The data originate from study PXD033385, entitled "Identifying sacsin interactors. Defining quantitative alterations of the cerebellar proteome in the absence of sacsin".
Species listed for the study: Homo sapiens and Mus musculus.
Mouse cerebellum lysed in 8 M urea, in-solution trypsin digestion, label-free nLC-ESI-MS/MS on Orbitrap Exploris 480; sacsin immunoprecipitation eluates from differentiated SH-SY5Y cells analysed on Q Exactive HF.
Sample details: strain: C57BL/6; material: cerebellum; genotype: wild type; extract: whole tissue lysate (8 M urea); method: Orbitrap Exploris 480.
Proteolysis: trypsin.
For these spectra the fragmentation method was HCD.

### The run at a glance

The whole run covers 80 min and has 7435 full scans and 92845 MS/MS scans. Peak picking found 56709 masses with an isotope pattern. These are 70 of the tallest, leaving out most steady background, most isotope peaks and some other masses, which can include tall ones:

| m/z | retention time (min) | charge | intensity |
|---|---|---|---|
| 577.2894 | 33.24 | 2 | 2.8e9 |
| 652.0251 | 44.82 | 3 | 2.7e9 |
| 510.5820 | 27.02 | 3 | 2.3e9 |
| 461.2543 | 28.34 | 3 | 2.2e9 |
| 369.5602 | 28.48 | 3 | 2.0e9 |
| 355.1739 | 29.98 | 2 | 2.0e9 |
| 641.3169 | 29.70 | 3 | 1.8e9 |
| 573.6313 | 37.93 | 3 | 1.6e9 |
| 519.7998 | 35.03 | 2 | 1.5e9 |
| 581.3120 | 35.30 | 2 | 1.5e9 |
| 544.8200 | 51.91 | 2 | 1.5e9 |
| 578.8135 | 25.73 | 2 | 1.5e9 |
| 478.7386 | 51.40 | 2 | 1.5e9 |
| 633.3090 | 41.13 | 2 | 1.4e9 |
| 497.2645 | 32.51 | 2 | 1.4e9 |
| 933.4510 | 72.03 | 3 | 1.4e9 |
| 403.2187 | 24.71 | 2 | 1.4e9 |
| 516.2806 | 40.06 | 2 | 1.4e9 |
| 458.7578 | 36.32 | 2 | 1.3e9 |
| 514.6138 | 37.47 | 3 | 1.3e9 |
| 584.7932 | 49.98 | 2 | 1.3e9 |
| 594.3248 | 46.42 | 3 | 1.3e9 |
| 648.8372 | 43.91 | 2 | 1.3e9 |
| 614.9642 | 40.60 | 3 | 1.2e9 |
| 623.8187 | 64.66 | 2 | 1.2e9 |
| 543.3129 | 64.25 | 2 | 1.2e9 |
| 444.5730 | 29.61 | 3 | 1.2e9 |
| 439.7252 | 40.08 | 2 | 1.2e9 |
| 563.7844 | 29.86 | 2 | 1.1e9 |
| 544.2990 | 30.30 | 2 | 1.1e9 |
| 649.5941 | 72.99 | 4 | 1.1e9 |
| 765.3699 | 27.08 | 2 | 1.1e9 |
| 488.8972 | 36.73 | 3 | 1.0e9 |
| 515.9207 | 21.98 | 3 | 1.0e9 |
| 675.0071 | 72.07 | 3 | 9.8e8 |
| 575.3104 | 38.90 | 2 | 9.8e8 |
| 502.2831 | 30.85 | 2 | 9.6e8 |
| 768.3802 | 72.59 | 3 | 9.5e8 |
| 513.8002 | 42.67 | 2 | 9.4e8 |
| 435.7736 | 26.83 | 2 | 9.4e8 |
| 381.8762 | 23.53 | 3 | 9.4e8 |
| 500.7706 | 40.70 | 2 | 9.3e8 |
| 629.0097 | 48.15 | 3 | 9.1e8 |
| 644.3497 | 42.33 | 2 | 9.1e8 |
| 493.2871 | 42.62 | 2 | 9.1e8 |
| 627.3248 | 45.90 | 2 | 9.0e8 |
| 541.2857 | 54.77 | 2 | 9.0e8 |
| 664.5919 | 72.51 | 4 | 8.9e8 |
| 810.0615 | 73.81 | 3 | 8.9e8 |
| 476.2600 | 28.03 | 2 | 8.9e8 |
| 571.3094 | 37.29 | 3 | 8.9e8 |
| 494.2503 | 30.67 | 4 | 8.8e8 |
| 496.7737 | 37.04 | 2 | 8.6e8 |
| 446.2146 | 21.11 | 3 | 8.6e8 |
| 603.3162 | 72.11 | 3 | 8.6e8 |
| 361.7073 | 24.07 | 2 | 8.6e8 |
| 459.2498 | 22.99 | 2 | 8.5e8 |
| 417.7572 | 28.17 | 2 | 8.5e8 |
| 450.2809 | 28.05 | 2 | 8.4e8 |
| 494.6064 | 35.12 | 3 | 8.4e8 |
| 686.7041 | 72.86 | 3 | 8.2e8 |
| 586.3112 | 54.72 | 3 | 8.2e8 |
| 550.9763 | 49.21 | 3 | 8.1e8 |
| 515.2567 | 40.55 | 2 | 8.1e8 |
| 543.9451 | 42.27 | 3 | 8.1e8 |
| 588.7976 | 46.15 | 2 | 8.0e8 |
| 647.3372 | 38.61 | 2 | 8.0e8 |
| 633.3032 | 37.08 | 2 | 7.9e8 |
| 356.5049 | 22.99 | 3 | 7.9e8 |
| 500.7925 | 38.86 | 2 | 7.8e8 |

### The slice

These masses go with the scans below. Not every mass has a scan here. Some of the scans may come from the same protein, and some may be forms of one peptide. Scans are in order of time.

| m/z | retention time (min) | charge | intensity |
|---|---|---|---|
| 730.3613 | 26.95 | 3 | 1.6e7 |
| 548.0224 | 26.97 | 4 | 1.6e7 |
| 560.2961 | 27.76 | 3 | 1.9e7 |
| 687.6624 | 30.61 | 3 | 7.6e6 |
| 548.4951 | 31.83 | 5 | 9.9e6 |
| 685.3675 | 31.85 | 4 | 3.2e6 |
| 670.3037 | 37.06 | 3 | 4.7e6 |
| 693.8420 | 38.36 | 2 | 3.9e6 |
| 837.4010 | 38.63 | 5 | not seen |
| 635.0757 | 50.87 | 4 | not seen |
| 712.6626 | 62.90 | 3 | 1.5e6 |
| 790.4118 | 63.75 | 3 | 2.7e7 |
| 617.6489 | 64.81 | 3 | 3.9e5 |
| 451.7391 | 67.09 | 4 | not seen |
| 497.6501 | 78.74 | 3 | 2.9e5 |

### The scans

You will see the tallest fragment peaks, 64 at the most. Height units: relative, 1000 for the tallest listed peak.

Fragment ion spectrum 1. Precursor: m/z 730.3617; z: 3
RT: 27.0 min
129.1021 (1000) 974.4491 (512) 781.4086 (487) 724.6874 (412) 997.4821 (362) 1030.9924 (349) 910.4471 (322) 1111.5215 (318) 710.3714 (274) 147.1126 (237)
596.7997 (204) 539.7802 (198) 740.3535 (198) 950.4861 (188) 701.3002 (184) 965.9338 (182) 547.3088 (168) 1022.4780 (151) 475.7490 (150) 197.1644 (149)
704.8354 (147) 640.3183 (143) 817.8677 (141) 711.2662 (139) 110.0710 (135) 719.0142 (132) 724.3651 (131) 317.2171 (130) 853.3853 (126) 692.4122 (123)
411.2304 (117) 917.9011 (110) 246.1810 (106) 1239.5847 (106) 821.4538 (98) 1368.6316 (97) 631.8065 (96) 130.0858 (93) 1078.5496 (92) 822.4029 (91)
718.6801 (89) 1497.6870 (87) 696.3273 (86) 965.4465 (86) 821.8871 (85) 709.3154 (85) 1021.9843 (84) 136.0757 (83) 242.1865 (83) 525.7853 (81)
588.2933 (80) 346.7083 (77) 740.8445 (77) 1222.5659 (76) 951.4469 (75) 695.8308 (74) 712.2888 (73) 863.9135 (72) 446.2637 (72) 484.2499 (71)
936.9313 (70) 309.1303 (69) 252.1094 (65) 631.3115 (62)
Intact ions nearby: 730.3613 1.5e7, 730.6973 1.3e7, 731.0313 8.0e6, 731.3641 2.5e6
ID: KLLEAHEEQNSEAYTEAVK (prob. 99%)
What each peak is:
* 147.11 = y1 +K
* 246.18 = y2 +V
* 317.22 = y3 +A
* 446.26 = y4 +E
* 547.31 = y5 +T
* 710.37 = y6 +Y
* 781.41 = y7 +A
* 910.45 = y8 +E
* 997.48 = y9 +S
* 1111.52 = y10 +N
* 1239.58 = y11 +Q
* 1368.63 = y12 +E
* 1497.69 = y13 +E
* 817.87 = y14^2 +H
* 853.39 = y15^2 +A
* 917.90 = y16^2 +E
* 974.45 = y17^2 +L
* 1030.99 = y18^2 +L
* 242.19 = b2 +KL
* 692.41 = b6
* 346.71 = b6^2
* 821.45 = b7 +E
* 411.23 = b7^2
* 950.49 = b8 +E
* 475.75 = b8^2
* 1078.55 = b9 +Q
* 539.78 = b9^2
* 596.80 = b10^2 +N
* 640.32 = b11^2 +S
* 704.84 = b12^2 +E
* 740.35 = b13^2 +A
* 821.89 = b14^2 +Y
* 936.93 = b16^2 +TE
* 1021.98 = b18^2 +AV
* 129.10 = y1-H2O
* 130.09 = y1-NH3
* 1222.57 = y11-NH3
* 965.45 = y17-H2O^2
* 965.93 = y17-NH3^2
* 1022.48 = y18-NH3^2
* 588.29 = b10-NH3^2
* 631.31 = b11-H2O^2
* 631.81 = b11-NH3^2
* 695.83 = b12-H2O^2
* 696.33 = b12-NH3^2
* 724.37 = parent-H2O^3
* 724.69 = parent-NH3^3
* 110.07 = immonium H
* 136.08 = immonium Y

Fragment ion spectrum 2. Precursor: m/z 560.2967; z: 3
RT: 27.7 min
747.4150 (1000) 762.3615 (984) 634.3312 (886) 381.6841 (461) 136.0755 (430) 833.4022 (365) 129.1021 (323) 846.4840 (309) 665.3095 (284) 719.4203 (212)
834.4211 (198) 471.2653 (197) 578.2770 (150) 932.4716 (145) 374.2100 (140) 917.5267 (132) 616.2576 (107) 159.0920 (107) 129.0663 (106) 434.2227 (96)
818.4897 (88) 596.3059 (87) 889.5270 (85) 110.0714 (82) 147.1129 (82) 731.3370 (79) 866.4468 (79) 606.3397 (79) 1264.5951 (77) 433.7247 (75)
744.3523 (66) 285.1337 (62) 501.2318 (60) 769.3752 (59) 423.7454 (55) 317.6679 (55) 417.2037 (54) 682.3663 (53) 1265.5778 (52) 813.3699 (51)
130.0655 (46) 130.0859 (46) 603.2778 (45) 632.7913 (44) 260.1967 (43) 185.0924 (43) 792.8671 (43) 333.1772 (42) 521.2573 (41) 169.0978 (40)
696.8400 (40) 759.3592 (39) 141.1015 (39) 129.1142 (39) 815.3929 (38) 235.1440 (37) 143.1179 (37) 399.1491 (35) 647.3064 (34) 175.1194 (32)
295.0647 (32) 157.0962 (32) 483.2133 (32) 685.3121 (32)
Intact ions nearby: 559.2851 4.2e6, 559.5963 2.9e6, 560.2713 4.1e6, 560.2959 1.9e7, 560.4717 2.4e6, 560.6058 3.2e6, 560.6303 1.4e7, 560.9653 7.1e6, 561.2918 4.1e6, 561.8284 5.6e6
ID: RSGVAYIVAPSGSTADK (prob. 99%)
What each peak is:
* 147.11 = y1 +K
* 333.18 = y3 +AD
* 434.22 = y4 +T
* 521.26 = y5 +S
* 578.28 = y6 +G
* 665.31 = y7 +S
* 762.36 = y8 +P
* 381.68 = y8^2
* 833.40 = y9 +A
* 417.20 = y9^2
* 932.47 = y10 +V
* 471.27 = b5
* 634.33 = b6 +Y
* 317.67 = b6^2
* 747.42 = b7 +I
* 374.21 = b7^2
* 846.48 = b8 +V
* 423.75 = b8^2
* 917.53 = b9 +A
* 129.10 = y1-H2O
* 130.09 = y1-NH3
* 647.31 = y7-H2O
* 744.35 = y8-H2O
* 815.39 = y9-H2O
* 596.31 = y12-NH3^2
* 129.11 = a1
* 606.34 = a6
* 719.42 = a7
* 818.49 = a8
* 889.53 = a9
* 141.10 = int AP-CO
* 157.10 = int GV
* 169.10 = int AP
* 185.09 = int PS
* 501.23 = int PSGSTA
* 136.08 = immonium Y

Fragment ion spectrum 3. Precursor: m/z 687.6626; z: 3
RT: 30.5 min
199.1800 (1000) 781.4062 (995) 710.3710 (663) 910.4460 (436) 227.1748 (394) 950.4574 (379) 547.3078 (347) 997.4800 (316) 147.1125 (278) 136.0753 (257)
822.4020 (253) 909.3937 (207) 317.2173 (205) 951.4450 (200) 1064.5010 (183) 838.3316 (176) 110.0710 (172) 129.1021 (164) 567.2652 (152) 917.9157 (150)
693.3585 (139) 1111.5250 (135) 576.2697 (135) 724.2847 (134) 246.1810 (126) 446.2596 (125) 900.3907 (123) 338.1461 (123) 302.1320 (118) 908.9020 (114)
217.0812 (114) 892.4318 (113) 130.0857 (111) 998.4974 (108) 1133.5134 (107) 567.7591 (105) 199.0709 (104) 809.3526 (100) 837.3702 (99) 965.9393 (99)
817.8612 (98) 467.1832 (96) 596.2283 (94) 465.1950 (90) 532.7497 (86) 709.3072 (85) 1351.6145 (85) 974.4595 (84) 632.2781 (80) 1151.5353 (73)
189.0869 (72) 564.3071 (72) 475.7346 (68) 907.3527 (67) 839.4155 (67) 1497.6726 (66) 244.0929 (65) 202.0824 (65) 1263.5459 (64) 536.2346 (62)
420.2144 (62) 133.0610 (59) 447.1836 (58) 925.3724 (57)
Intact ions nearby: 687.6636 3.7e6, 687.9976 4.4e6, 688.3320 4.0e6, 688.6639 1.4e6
Against scan 1, the neutral mass is about 128.10 Da lighter. Recurring here: scan 1's y7, y8, y9, y10, y13, y14^2, y16^2 and y17^2. Moved by the same mass, divided by the ion's charge: scan 1's b6 to 564.31 (b5 here), b7 to 693.36 (b6 here), b8 to 822.40 (b7 here), b9 to 950.46 (b8 here), b9^2 to 475.73 (b8^2 here).
ID: LLEAHEEQNSEAYTEAVK (prob. 99%)
What each peak is:
* 147.11 = y1 +K
* 246.18 = y2 +V
* 317.22 = y3 +A
* 446.26 = y4 +E
* 547.31 = y5 +T
* 710.37 = y6 +Y
* 781.41 = y7 +A
* 910.45 = y8 +E
* 997.48 = y9 +S
* 1111.53 = y10 +N
* 1497.67 = y13 +EEQ
* 817.86 = y14^2 +H
* 917.92 = y16^2 +EA
* 974.46 = y17^2 +L
* 227.17 = b2 +LL
* 564.31 = b5 +EAH
* 693.36 = b6 +E
* 822.40 = b7 +E
* 950.46 = b8 +Q
* 475.73 = b8^2
* 1064.50 = b9 +N
* 532.75 = b9^2
* 1151.54 = b10 +S
* 576.27 = b10^2
* 1351.61 = b12 +EA
* 129.10 = y1-H2O
* 130.09 = y1-NH3
* 892.43 = y8-H2O
* 809.35 = y14-NH3^2
* 908.90 = y16-H2O^2
* 909.39 = y16-NH3^2
* 965.94 = y17-NH3^2
* 1133.51 = b10-H2O
* 567.27 = b10-H2O^2
* 567.76 = b10-NH3^2
* 1263.55 = b11-NH3
* 632.28 = b11-NH3^2
* 199.18 = a2
* 189.09 = int SE-CO
* 199.07 = int SE-H2O
* 202.08 = int NS
* 217.08 = int SE
* 302.13 = int TEA
* 338.15 = int EAH
* 465.20 = int EAYT
* 110.07 = immonium H
* 136.08 = immonium Y

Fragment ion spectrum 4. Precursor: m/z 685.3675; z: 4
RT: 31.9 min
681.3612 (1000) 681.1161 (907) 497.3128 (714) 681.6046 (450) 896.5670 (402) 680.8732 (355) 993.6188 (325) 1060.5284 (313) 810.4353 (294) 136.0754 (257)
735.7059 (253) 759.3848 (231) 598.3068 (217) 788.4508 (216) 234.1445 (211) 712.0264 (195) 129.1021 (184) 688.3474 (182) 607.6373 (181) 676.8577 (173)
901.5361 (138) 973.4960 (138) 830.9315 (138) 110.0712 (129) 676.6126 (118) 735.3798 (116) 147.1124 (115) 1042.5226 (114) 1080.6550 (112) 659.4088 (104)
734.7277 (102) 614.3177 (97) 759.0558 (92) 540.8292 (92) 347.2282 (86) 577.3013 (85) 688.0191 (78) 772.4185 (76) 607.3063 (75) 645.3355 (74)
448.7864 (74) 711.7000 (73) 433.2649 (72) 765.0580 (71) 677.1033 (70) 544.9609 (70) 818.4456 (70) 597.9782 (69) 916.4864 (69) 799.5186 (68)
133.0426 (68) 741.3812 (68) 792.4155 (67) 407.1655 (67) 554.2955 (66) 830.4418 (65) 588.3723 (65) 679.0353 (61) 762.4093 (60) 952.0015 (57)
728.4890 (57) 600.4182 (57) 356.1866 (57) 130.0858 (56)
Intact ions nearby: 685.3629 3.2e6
ID: QGTHITVVAHSRPVGHC(cam)LEAAAVLSK (prob. 99%)
What each peak is:
* 147.11 = y1 +K
* 234.14 = y2 +S
* 347.23 = y3 +L
* 588.37 = y6 +AAV
* 659.41 = y7 +A
* 788.45 = y8 +E
* 901.54 = y9 +L
* 916.49 = y17^2
* 952.00 = y18^2 +A
* 734.73 = y21^3 +TVV
* 772.42 = y22^3 +I
* 741.38 = b21^3
* 765.06 = b22^3 +A
* 129.10 = y1-H2O
* 130.09 = y1-NH3
* 407.17 = b4-NH3
* 818.45 = b8-H2O
* 762.41 = b15-NH3^2
* 830.44 = b16-H2O^2
* 830.93 = b16-NH3^2
* 681.12 = parent-NH3^4
* 110.07 = immonium H
* 133.04 = immonium C(cam)
* 681.36 = parent-NH3^4 iso1
Probably mixed in: KLEEGGPVYSPPAQVVVRK, 3+, precursor 685.05. Ions: y5 600.42, b6 614.32, y7 799.52, b8 810.44, y8 896.57, b9 973.50, y9 993.62, b10 1060.53, y10 1080.66

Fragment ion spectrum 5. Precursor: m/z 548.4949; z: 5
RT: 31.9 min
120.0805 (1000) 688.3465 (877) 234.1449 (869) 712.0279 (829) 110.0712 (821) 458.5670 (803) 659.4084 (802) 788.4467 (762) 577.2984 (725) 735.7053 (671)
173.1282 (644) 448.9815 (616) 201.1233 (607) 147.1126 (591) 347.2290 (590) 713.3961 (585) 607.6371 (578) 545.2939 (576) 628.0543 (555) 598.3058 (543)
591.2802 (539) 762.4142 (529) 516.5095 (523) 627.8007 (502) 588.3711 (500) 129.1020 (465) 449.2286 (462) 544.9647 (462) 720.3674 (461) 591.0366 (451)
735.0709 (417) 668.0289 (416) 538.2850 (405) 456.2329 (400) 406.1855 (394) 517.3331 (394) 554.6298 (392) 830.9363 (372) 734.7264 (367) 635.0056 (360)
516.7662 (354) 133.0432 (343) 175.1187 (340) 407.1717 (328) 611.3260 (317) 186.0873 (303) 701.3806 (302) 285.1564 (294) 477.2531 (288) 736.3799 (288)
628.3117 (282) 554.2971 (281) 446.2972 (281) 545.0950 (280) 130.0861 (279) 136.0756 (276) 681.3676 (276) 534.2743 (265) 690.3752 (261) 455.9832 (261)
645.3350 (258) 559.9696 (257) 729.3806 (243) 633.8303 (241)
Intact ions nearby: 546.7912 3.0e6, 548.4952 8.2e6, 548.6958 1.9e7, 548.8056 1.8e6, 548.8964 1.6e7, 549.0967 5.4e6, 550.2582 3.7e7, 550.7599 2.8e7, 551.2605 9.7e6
Same neutral mass as scan 4, at another charge and at about the same time. Recurring here: that scan's y1, y2, y3, y6, y7, y8 and y21^3.
ID: QGTHITVVAHSRPVGHC(cam)LEAAAVLSK (prob. 99%)
What each peak is:
* 147.11 = y1 +K
* 234.14 = y2 +S
* 347.23 = y3 +L
* 446.30 = y4 +V
* 517.33 = y5 +A
* 588.37 = y6 +A
* 659.41 = y7 +A
* 788.45 = y8 +E
* 611.33 = y17^3
* 635.01 = y18^3 +A
* 668.03 = y19^3 +V
* 734.73 = y21^3 +TV
* 186.09 = b2 +QG
* 559.97 = b16^3
* 129.10 = y1-H2O
* 130.09 = y1-NH3
* 406.19 = b4-H2O
* 407.17 = b4-NH3
* 720.37 = b7-NH3
* 762.41 = b15-NH3^2
* 830.94 = b16-NH3^2
* 545.10 = parent-NH3^5
* 110.07 = immonium H
* 133.04 = immonium C(cam)
* 545.29 = parent-NH3^5 iso1

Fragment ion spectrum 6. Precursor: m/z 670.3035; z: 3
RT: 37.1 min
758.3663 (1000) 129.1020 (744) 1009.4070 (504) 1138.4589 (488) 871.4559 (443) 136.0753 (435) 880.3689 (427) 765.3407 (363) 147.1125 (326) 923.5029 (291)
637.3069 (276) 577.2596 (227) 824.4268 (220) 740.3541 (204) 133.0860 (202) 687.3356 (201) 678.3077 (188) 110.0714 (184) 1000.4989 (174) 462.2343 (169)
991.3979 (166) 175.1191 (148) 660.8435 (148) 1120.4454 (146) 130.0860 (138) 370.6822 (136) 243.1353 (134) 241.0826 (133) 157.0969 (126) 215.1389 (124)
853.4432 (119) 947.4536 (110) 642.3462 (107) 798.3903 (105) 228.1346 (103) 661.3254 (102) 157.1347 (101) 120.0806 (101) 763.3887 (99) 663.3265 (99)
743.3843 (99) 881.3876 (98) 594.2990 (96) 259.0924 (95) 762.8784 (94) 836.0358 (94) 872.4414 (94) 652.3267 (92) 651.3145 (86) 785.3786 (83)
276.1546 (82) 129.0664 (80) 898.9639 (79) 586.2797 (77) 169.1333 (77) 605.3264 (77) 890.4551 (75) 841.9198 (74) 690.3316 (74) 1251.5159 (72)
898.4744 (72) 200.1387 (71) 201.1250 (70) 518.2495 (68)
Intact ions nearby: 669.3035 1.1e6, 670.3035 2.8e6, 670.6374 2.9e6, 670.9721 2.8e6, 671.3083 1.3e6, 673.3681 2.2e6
ID: KQEEATALEEDSTDWEK (prob. 99%)
What each peak is:
* 147.11 = y1 +K
* 276.15 = y2 +E
* 462.23 = y3 +W
* 577.26 = y4 +D
* 678.31 = y5 +T
* 765.34 = y6 +S
* 880.37 = y7 +D
* 1009.41 = y8 +E
* 1138.46 = y9 +E
* 586.28 = b5
* 687.34 = b6 +T
* 758.37 = b7 +A
* 871.46 = b8 +L
* 1000.50 = b9 +E
* 129.10 = y1-H2O
* 130.09 = y1-NH3
* 991.40 = y8-H2O
* 1120.45 = y9-H2O
* 120.08 = b2-H2O^2
* 740.35 = b7-H2O
* 370.68 = b7-H2O^2
* 853.44 = b8-H2O
* 215.14 = int LE-CO
* 241.08 = int EE-H2O
* 243.14 = int LE
* 259.09 = int EE

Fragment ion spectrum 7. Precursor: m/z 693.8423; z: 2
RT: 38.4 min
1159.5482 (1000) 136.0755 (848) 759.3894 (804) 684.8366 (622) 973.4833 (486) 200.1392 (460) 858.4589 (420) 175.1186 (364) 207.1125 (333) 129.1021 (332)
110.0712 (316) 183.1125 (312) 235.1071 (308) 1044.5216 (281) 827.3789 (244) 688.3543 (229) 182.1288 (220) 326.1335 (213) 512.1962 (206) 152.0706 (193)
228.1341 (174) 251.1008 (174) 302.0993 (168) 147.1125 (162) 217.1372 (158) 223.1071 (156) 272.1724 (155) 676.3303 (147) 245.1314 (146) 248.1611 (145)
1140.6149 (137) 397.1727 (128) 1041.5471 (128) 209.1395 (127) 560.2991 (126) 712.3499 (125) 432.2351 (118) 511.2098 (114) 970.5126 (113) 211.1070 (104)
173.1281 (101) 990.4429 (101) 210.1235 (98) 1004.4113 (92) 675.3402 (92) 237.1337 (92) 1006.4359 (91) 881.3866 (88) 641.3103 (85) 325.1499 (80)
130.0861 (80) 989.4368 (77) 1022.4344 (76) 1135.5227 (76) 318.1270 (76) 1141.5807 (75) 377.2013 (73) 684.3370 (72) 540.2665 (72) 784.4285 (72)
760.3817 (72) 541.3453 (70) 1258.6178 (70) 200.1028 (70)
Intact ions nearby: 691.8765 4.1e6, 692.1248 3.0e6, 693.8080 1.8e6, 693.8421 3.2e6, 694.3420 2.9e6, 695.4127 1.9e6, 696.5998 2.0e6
ID: QVDADVAQQWAR (prob. 99%)
What each peak is:
* 175.12 = y1 +R
* 432.24 = y3 +WA
* 560.30 = y4 +Q
* 688.35 = y5 +Q
* 759.39 = y6 +A
* 858.46 = y7 +V
* 973.48 = y8 +D
* 1044.52 = y9 +A
* 1159.55 = y10 +D
* 1258.62 = y11 +V
* 228.13 = b2 +QV
* 210.12 = b2-H2O
* 211.11 = b2-NH3
* 325.15 = b3-H2O
* 326.13 = b3-NH3
* 397.17 = b4-NH3
* 511.21 = b5-H2O
* 512.20 = b5-NH3
* 200.14 = a2
* 684.84 = parent-H2O^2
* 200.10 = int AQ
* 302.10 = int DAD

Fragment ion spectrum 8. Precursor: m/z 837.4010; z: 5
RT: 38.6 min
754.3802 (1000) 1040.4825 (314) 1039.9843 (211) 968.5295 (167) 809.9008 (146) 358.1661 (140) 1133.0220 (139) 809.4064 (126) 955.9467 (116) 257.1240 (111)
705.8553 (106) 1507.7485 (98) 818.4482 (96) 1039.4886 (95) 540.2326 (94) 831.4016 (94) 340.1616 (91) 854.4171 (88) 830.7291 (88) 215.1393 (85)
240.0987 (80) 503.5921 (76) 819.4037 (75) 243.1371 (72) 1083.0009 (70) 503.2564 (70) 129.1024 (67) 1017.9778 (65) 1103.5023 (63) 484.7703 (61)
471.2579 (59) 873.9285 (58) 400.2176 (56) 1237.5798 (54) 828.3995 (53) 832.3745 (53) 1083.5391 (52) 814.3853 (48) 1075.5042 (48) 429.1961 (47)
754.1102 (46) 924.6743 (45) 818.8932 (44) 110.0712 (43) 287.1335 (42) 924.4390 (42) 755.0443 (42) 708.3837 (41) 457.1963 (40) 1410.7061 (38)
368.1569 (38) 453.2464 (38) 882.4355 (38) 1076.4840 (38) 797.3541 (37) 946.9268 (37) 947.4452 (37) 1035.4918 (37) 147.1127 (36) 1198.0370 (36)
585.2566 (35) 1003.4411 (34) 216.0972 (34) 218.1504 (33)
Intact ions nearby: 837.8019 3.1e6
ID: LSAGAAPSEESPERPVEPTEEQQQQPPTEDPQFLHQAK (prob. 90%)
What each peak is:
* 147.11 = y1 +K
* 218.15 = y2 +A
* 968.53 = y8
* 484.77 = y8^2
* 1083.54 = y9 +D
* 1410.71 = y12 +PTE
* 705.86 = y12^2
* 1507.75 = y13 +P
* 754.38 = y13^2
* 503.26 = y13^3
* 882.44 = y15^2 +QQ
* 400.22 = b5
* 471.26 = b6 +A
* 854.42 = b17^2
* 1017.98 = b20^2 +PTE
* 129.10 = y1-H2O
* 809.41 = y14-H2O^2
* 809.90 = y14-NH3^2
* 873.93 = y15-NH3^2
* 453.25 = b6-H2O
* 216.10 = int SAG
* 257.12 = int QQ
* 287.13 = int SAGA
* 457.20 = int EPTE
* 540.23 = int PPTED
* 110.07 = immonium H
* 503.59 = y13^3 iso1

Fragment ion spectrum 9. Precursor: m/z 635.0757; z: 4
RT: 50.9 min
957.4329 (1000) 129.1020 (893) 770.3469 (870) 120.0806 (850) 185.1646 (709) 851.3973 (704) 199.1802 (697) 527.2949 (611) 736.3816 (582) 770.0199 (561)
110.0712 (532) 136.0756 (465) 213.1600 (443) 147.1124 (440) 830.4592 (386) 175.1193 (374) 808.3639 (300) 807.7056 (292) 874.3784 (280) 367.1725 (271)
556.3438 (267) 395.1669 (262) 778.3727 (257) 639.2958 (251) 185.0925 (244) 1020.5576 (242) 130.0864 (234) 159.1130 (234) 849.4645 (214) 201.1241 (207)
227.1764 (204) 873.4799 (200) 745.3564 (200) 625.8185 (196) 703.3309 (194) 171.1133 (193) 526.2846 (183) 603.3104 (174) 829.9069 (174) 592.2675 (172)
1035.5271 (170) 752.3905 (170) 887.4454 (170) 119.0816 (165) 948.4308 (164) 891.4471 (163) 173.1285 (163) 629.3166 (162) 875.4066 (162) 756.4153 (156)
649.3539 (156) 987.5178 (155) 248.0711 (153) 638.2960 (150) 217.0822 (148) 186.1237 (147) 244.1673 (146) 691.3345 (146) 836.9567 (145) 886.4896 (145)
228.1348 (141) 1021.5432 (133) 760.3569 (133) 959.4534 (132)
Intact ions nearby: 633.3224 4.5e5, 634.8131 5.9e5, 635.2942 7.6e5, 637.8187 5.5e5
ID: VLFRPSDATNSSNLDALSSNTSLK (prob. 90%)
What each peak is:
* 147.11 = y1 +K
* 649.35 = y6
* 736.38 = y7 +S
* 849.46 = y8 +L
* 1035.53 = y10 +DA
* 213.16 = b2 +VL
* 886.49 = b8
* 987.52 = b9 +T
* 129.10 = y1-H2O
* 130.09 = y1-NH3
* 629.32 = b12-H2O^2
* 185.16 = a2
* 120.08 = immonium F

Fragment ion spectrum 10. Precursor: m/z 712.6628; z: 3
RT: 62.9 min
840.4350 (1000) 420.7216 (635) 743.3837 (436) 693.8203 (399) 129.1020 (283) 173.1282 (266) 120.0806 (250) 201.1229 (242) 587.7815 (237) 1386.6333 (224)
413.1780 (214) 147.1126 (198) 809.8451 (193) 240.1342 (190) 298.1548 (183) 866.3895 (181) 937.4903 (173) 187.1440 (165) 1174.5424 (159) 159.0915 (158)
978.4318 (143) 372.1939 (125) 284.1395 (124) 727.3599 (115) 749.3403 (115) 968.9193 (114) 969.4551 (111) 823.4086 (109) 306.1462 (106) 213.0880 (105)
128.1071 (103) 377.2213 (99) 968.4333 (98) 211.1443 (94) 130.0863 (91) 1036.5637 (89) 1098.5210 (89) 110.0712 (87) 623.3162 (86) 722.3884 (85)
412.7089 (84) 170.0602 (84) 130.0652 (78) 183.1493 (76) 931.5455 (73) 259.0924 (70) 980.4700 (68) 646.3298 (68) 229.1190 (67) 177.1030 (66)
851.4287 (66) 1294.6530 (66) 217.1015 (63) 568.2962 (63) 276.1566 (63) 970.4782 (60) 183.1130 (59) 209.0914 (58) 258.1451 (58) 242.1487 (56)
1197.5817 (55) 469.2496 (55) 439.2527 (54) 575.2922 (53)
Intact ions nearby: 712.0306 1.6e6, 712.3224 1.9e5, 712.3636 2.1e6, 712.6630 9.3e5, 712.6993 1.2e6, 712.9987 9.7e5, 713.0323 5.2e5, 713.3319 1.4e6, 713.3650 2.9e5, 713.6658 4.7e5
ID: VTGFLCEPDPVHFSEAMEK (prob. 99%)
What each peak is:
* 147.11 = y1 +K
* 276.16 = y2 +E
* 978.43 = y8
* 587.78 = y10^2 +PV
* 1386.63 = y12 +PD
* 693.82 = y12^2
* 809.85 = y14^2 +CE
* 866.39 = y15^2 +L
* 968.43 = y17^2 +GF
* 201.12 = b2 +VT
* 258.15 = b3 +G
* 129.10 = y1-H2O
* 130.09 = y1-NH3
* 749.34 = y13-H2O^2
* 183.11 = b2-H2O
* 240.13 = b3-H2O
* 173.13 = a2
* 306.15 = int TGF
* 110.07 = immonium H
* 120.08 = immonium F

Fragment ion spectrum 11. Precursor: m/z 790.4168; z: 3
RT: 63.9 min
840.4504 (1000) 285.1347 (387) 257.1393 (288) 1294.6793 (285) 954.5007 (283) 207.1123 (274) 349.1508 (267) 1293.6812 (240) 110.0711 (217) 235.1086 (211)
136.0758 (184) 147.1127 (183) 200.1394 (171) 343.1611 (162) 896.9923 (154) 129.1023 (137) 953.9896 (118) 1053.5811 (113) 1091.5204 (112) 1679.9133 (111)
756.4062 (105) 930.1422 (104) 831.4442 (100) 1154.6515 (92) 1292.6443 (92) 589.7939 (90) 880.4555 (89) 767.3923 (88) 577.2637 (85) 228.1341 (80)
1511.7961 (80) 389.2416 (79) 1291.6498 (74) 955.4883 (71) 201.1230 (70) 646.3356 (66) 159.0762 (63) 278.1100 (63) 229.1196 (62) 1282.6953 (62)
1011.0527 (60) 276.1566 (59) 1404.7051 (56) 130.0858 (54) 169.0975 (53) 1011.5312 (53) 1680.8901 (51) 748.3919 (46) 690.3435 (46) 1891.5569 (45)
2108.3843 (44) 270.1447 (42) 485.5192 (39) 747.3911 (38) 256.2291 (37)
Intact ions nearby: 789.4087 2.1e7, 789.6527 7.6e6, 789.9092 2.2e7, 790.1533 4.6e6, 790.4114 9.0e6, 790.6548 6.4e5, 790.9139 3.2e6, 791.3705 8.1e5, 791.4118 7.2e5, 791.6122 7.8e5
ID: AYNIDIPATQQTTHIEALLEK (prob. 99%)
What each peak is:
* 147.11 = y1 +K
* 276.16 = y2 +E
* 389.24 = y3 +L
* 1053.58 = y9
* 1154.65 = y10 +T
* 1282.70 = y11 +Q
* 1511.80 = y13 +TQ
* 756.41 = y13^2
* 1679.91 = y15 +PA
* 840.45 = y15^2
* 896.99 = y16^2 +I
* 954.50 = y17^2 +D
* 1011.05 = y18^2 +I
* 235.11 = b2 +AY
* 349.15 = b3 +N
* 577.26 = b5 +ID
* 690.34 = b6 +I
* 129.10 = y1-H2O
* 130.09 = y1-NH3
* 747.39 = y13-H2O^2
* 831.44 = y15-H2O^2
* 207.11 = a2
* 169.10 = int PA
* 200.14 = int NI-CO
* 201.12 = int ID-CO
* 228.13 = int NI
* 229.12 = int ID
* 270.14 = int PAT
* 343.16 = int NID
* 110.07 = immonium H
* 136.08 = immonium Y

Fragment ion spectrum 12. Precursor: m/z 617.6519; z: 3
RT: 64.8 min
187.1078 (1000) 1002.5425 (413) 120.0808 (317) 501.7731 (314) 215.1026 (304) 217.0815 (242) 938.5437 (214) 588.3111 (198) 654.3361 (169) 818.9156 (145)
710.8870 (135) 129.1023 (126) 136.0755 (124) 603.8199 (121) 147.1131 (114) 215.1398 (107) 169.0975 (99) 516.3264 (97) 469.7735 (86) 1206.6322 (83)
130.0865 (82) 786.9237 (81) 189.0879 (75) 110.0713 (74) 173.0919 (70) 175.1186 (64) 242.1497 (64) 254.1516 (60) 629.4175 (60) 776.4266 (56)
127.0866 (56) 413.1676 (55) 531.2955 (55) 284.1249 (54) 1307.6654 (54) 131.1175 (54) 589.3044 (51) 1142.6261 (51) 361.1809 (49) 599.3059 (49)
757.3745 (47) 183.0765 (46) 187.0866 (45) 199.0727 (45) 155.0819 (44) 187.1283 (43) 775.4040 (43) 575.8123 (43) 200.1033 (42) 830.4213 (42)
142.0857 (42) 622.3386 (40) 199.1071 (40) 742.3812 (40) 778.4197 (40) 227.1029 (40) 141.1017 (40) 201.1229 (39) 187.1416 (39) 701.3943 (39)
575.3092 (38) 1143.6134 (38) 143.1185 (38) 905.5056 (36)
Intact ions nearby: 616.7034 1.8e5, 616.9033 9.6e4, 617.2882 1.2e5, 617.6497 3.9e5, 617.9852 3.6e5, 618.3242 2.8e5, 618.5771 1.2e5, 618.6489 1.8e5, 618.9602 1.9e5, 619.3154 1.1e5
ID: DVSELTGFPEM(ox)LGGRVK (prob. 90%)
What each peak is:
* 147.11 = y1 +K
* 516.33 = y5
* 629.42 = y6 +L
* 1002.54 = y9 +PEM(ox)
* 501.77 = y9^2
* 575.31 = y10^2 +F
* 1206.63 = y11 +G
* 603.82 = y11^2
* 1307.67 = y12 +T
* 654.34 = y12^2
* 710.89 = y13^2 +L
* 775.40 = y14^2 +E
* 818.92 = y15^2 +S
* 215.10 = b2 +DV
* 129.10 = y1-H2O
* 130.09 = y1-NH3
* 938.54 = y9-CH4SO
* 469.77 = y9-CH4SO^2
* 786.92 = y15-CH4SO^2
* 284.12 = b3-H2O
* 413.17 = b4-H2O
* 187.11 = a2
* 189.09 = int SE-CO
* 199.07 = int SE-H2O
* 199.11 = int PE-CO
* 215.14 = int LT
* 217.08 = int SE
* 227.10 = int PE
* 120.08 = immonium F
* 575.81 = y10^2 iso1

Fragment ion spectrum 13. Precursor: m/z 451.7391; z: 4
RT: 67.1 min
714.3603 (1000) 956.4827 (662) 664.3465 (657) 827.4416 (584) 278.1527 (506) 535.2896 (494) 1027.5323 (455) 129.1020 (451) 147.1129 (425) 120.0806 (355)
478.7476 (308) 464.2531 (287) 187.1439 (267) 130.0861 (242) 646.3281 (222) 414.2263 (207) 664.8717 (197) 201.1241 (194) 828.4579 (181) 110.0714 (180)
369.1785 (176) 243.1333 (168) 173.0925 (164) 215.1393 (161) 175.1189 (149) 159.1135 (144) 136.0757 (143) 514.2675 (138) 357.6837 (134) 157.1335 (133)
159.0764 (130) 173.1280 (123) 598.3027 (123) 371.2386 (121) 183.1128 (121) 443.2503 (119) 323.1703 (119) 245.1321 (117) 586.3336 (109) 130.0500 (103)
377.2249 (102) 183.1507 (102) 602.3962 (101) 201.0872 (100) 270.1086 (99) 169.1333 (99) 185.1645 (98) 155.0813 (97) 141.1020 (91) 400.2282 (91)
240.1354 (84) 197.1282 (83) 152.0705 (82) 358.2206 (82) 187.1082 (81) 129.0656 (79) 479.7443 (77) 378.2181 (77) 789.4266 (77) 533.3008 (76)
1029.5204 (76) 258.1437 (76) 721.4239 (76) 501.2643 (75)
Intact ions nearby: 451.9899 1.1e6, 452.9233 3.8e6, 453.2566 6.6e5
ID: TIRPMDIEAIEASVMK (prob. 99%)
What each peak is:
* 147.11 = y1 +K
* 278.15 = y2 +M
* 377.22 = y3 +V
* 464.25 = y4 +S
* 535.29 = y5 +A
* 215.14 = b2 +TI
* 371.24 = b3 +R
* 714.36 = b6 +PMD
* 357.68 = b6^2
* 827.44 = b7 +I
* 414.23 = b7^2
* 956.48 = b8 +E
* 478.75 = b8^2
* 1027.53 = b9 +A
* 514.27 = b9^2
* 129.10 = y1-H2O
* 130.09 = y1-NH3
* 646.33 = y6-H2O
* 197.13 = b2-H2O
* 187.14 = a2
* 159.08 = int AS
* 159.11 = int SV-CO
* 173.09 = int EA-CO
* 187.11 = int SV
* 201.09 = int EA
* 240.14 = int ASV-H2O
* 243.13 = int IE
* 258.14 = int ASV

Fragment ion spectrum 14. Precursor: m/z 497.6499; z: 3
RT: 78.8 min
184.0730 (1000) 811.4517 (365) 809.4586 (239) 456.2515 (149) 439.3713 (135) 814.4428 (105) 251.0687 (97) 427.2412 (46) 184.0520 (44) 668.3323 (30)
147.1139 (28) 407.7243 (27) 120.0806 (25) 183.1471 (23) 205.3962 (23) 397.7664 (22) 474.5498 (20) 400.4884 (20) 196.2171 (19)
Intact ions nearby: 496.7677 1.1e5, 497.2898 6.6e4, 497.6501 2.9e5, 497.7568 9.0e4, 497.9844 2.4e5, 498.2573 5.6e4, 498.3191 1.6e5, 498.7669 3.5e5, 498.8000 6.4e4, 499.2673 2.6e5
ID: not identified

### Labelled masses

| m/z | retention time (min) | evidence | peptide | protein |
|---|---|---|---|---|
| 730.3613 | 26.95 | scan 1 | KLLEAHEEQNSEAYTEAVK | Napb |
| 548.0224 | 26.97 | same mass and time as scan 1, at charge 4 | KLLEAHEEQNSEAYTEAVK | Napb |
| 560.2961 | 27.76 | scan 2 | RSGVAYIVAPSGSTADK | Atic |
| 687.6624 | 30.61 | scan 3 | LLEAHEEQNSEAYTEAVK | Napb |
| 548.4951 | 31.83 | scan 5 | QGTHITVVAHSRPVGHC(cam)LEAAAVLSK | Pdhb |
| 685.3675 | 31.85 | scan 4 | QGTHITVVAHSRPVGHC(cam)LEAAAVLSK | Pdhb |
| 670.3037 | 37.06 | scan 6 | KQEEATALEEDSTDWEK | Syap1 |
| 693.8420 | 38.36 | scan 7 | QVDADVAQQWAR | Nkiras1 |
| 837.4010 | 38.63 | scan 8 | LSAGAAPSEESPERPVEPTEEQQQQPPTEDPQFLHQAK | Syap1 |
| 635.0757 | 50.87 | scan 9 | VLFRPSDATNSSNLDALSSNTSLK | Mmgt1 |
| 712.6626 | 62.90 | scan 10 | VTGFLCEPDPVHFSEAMEK | Alg2 |
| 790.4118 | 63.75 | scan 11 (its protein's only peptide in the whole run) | AYNIDIPATQQTTHIEALLEK | Smchd1 (rests on one peptide) |
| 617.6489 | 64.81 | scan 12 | DVSELTGFPEM(ox)LGGRVK | Atic |
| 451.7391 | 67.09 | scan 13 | TIRPMDIEAIEASVMK | Pdhb |
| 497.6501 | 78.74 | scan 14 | unknown | - |

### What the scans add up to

- Scans 1 and 3: 2 peptides of Beta-soluble NSF attachment protein (Napb, P28663). These scans cover residues 246-264 of its 298 residues.
- Scans 2 and 12: 2 peptides of Bifunctional purine biosynthesis protein ATIC (Atic, Q9CWJ9). These scans cover residues 50-66 and 553-569 of its 592 residues.
- Scans 4, 5 and 13: 2 peptides of Pyruvate dehydrogenase E1 component subunit beta, mitochondrial (Pdhb, Q9D051). These scans cover residues 233-258 and 270-285 of its 359 residues.
- Scans 6 and 8: 2 peptides of Synapse-associated protein 1 (Syap1, Q9D5V6). These scans cover residues 32-69 and 316-332 of its 365 residues.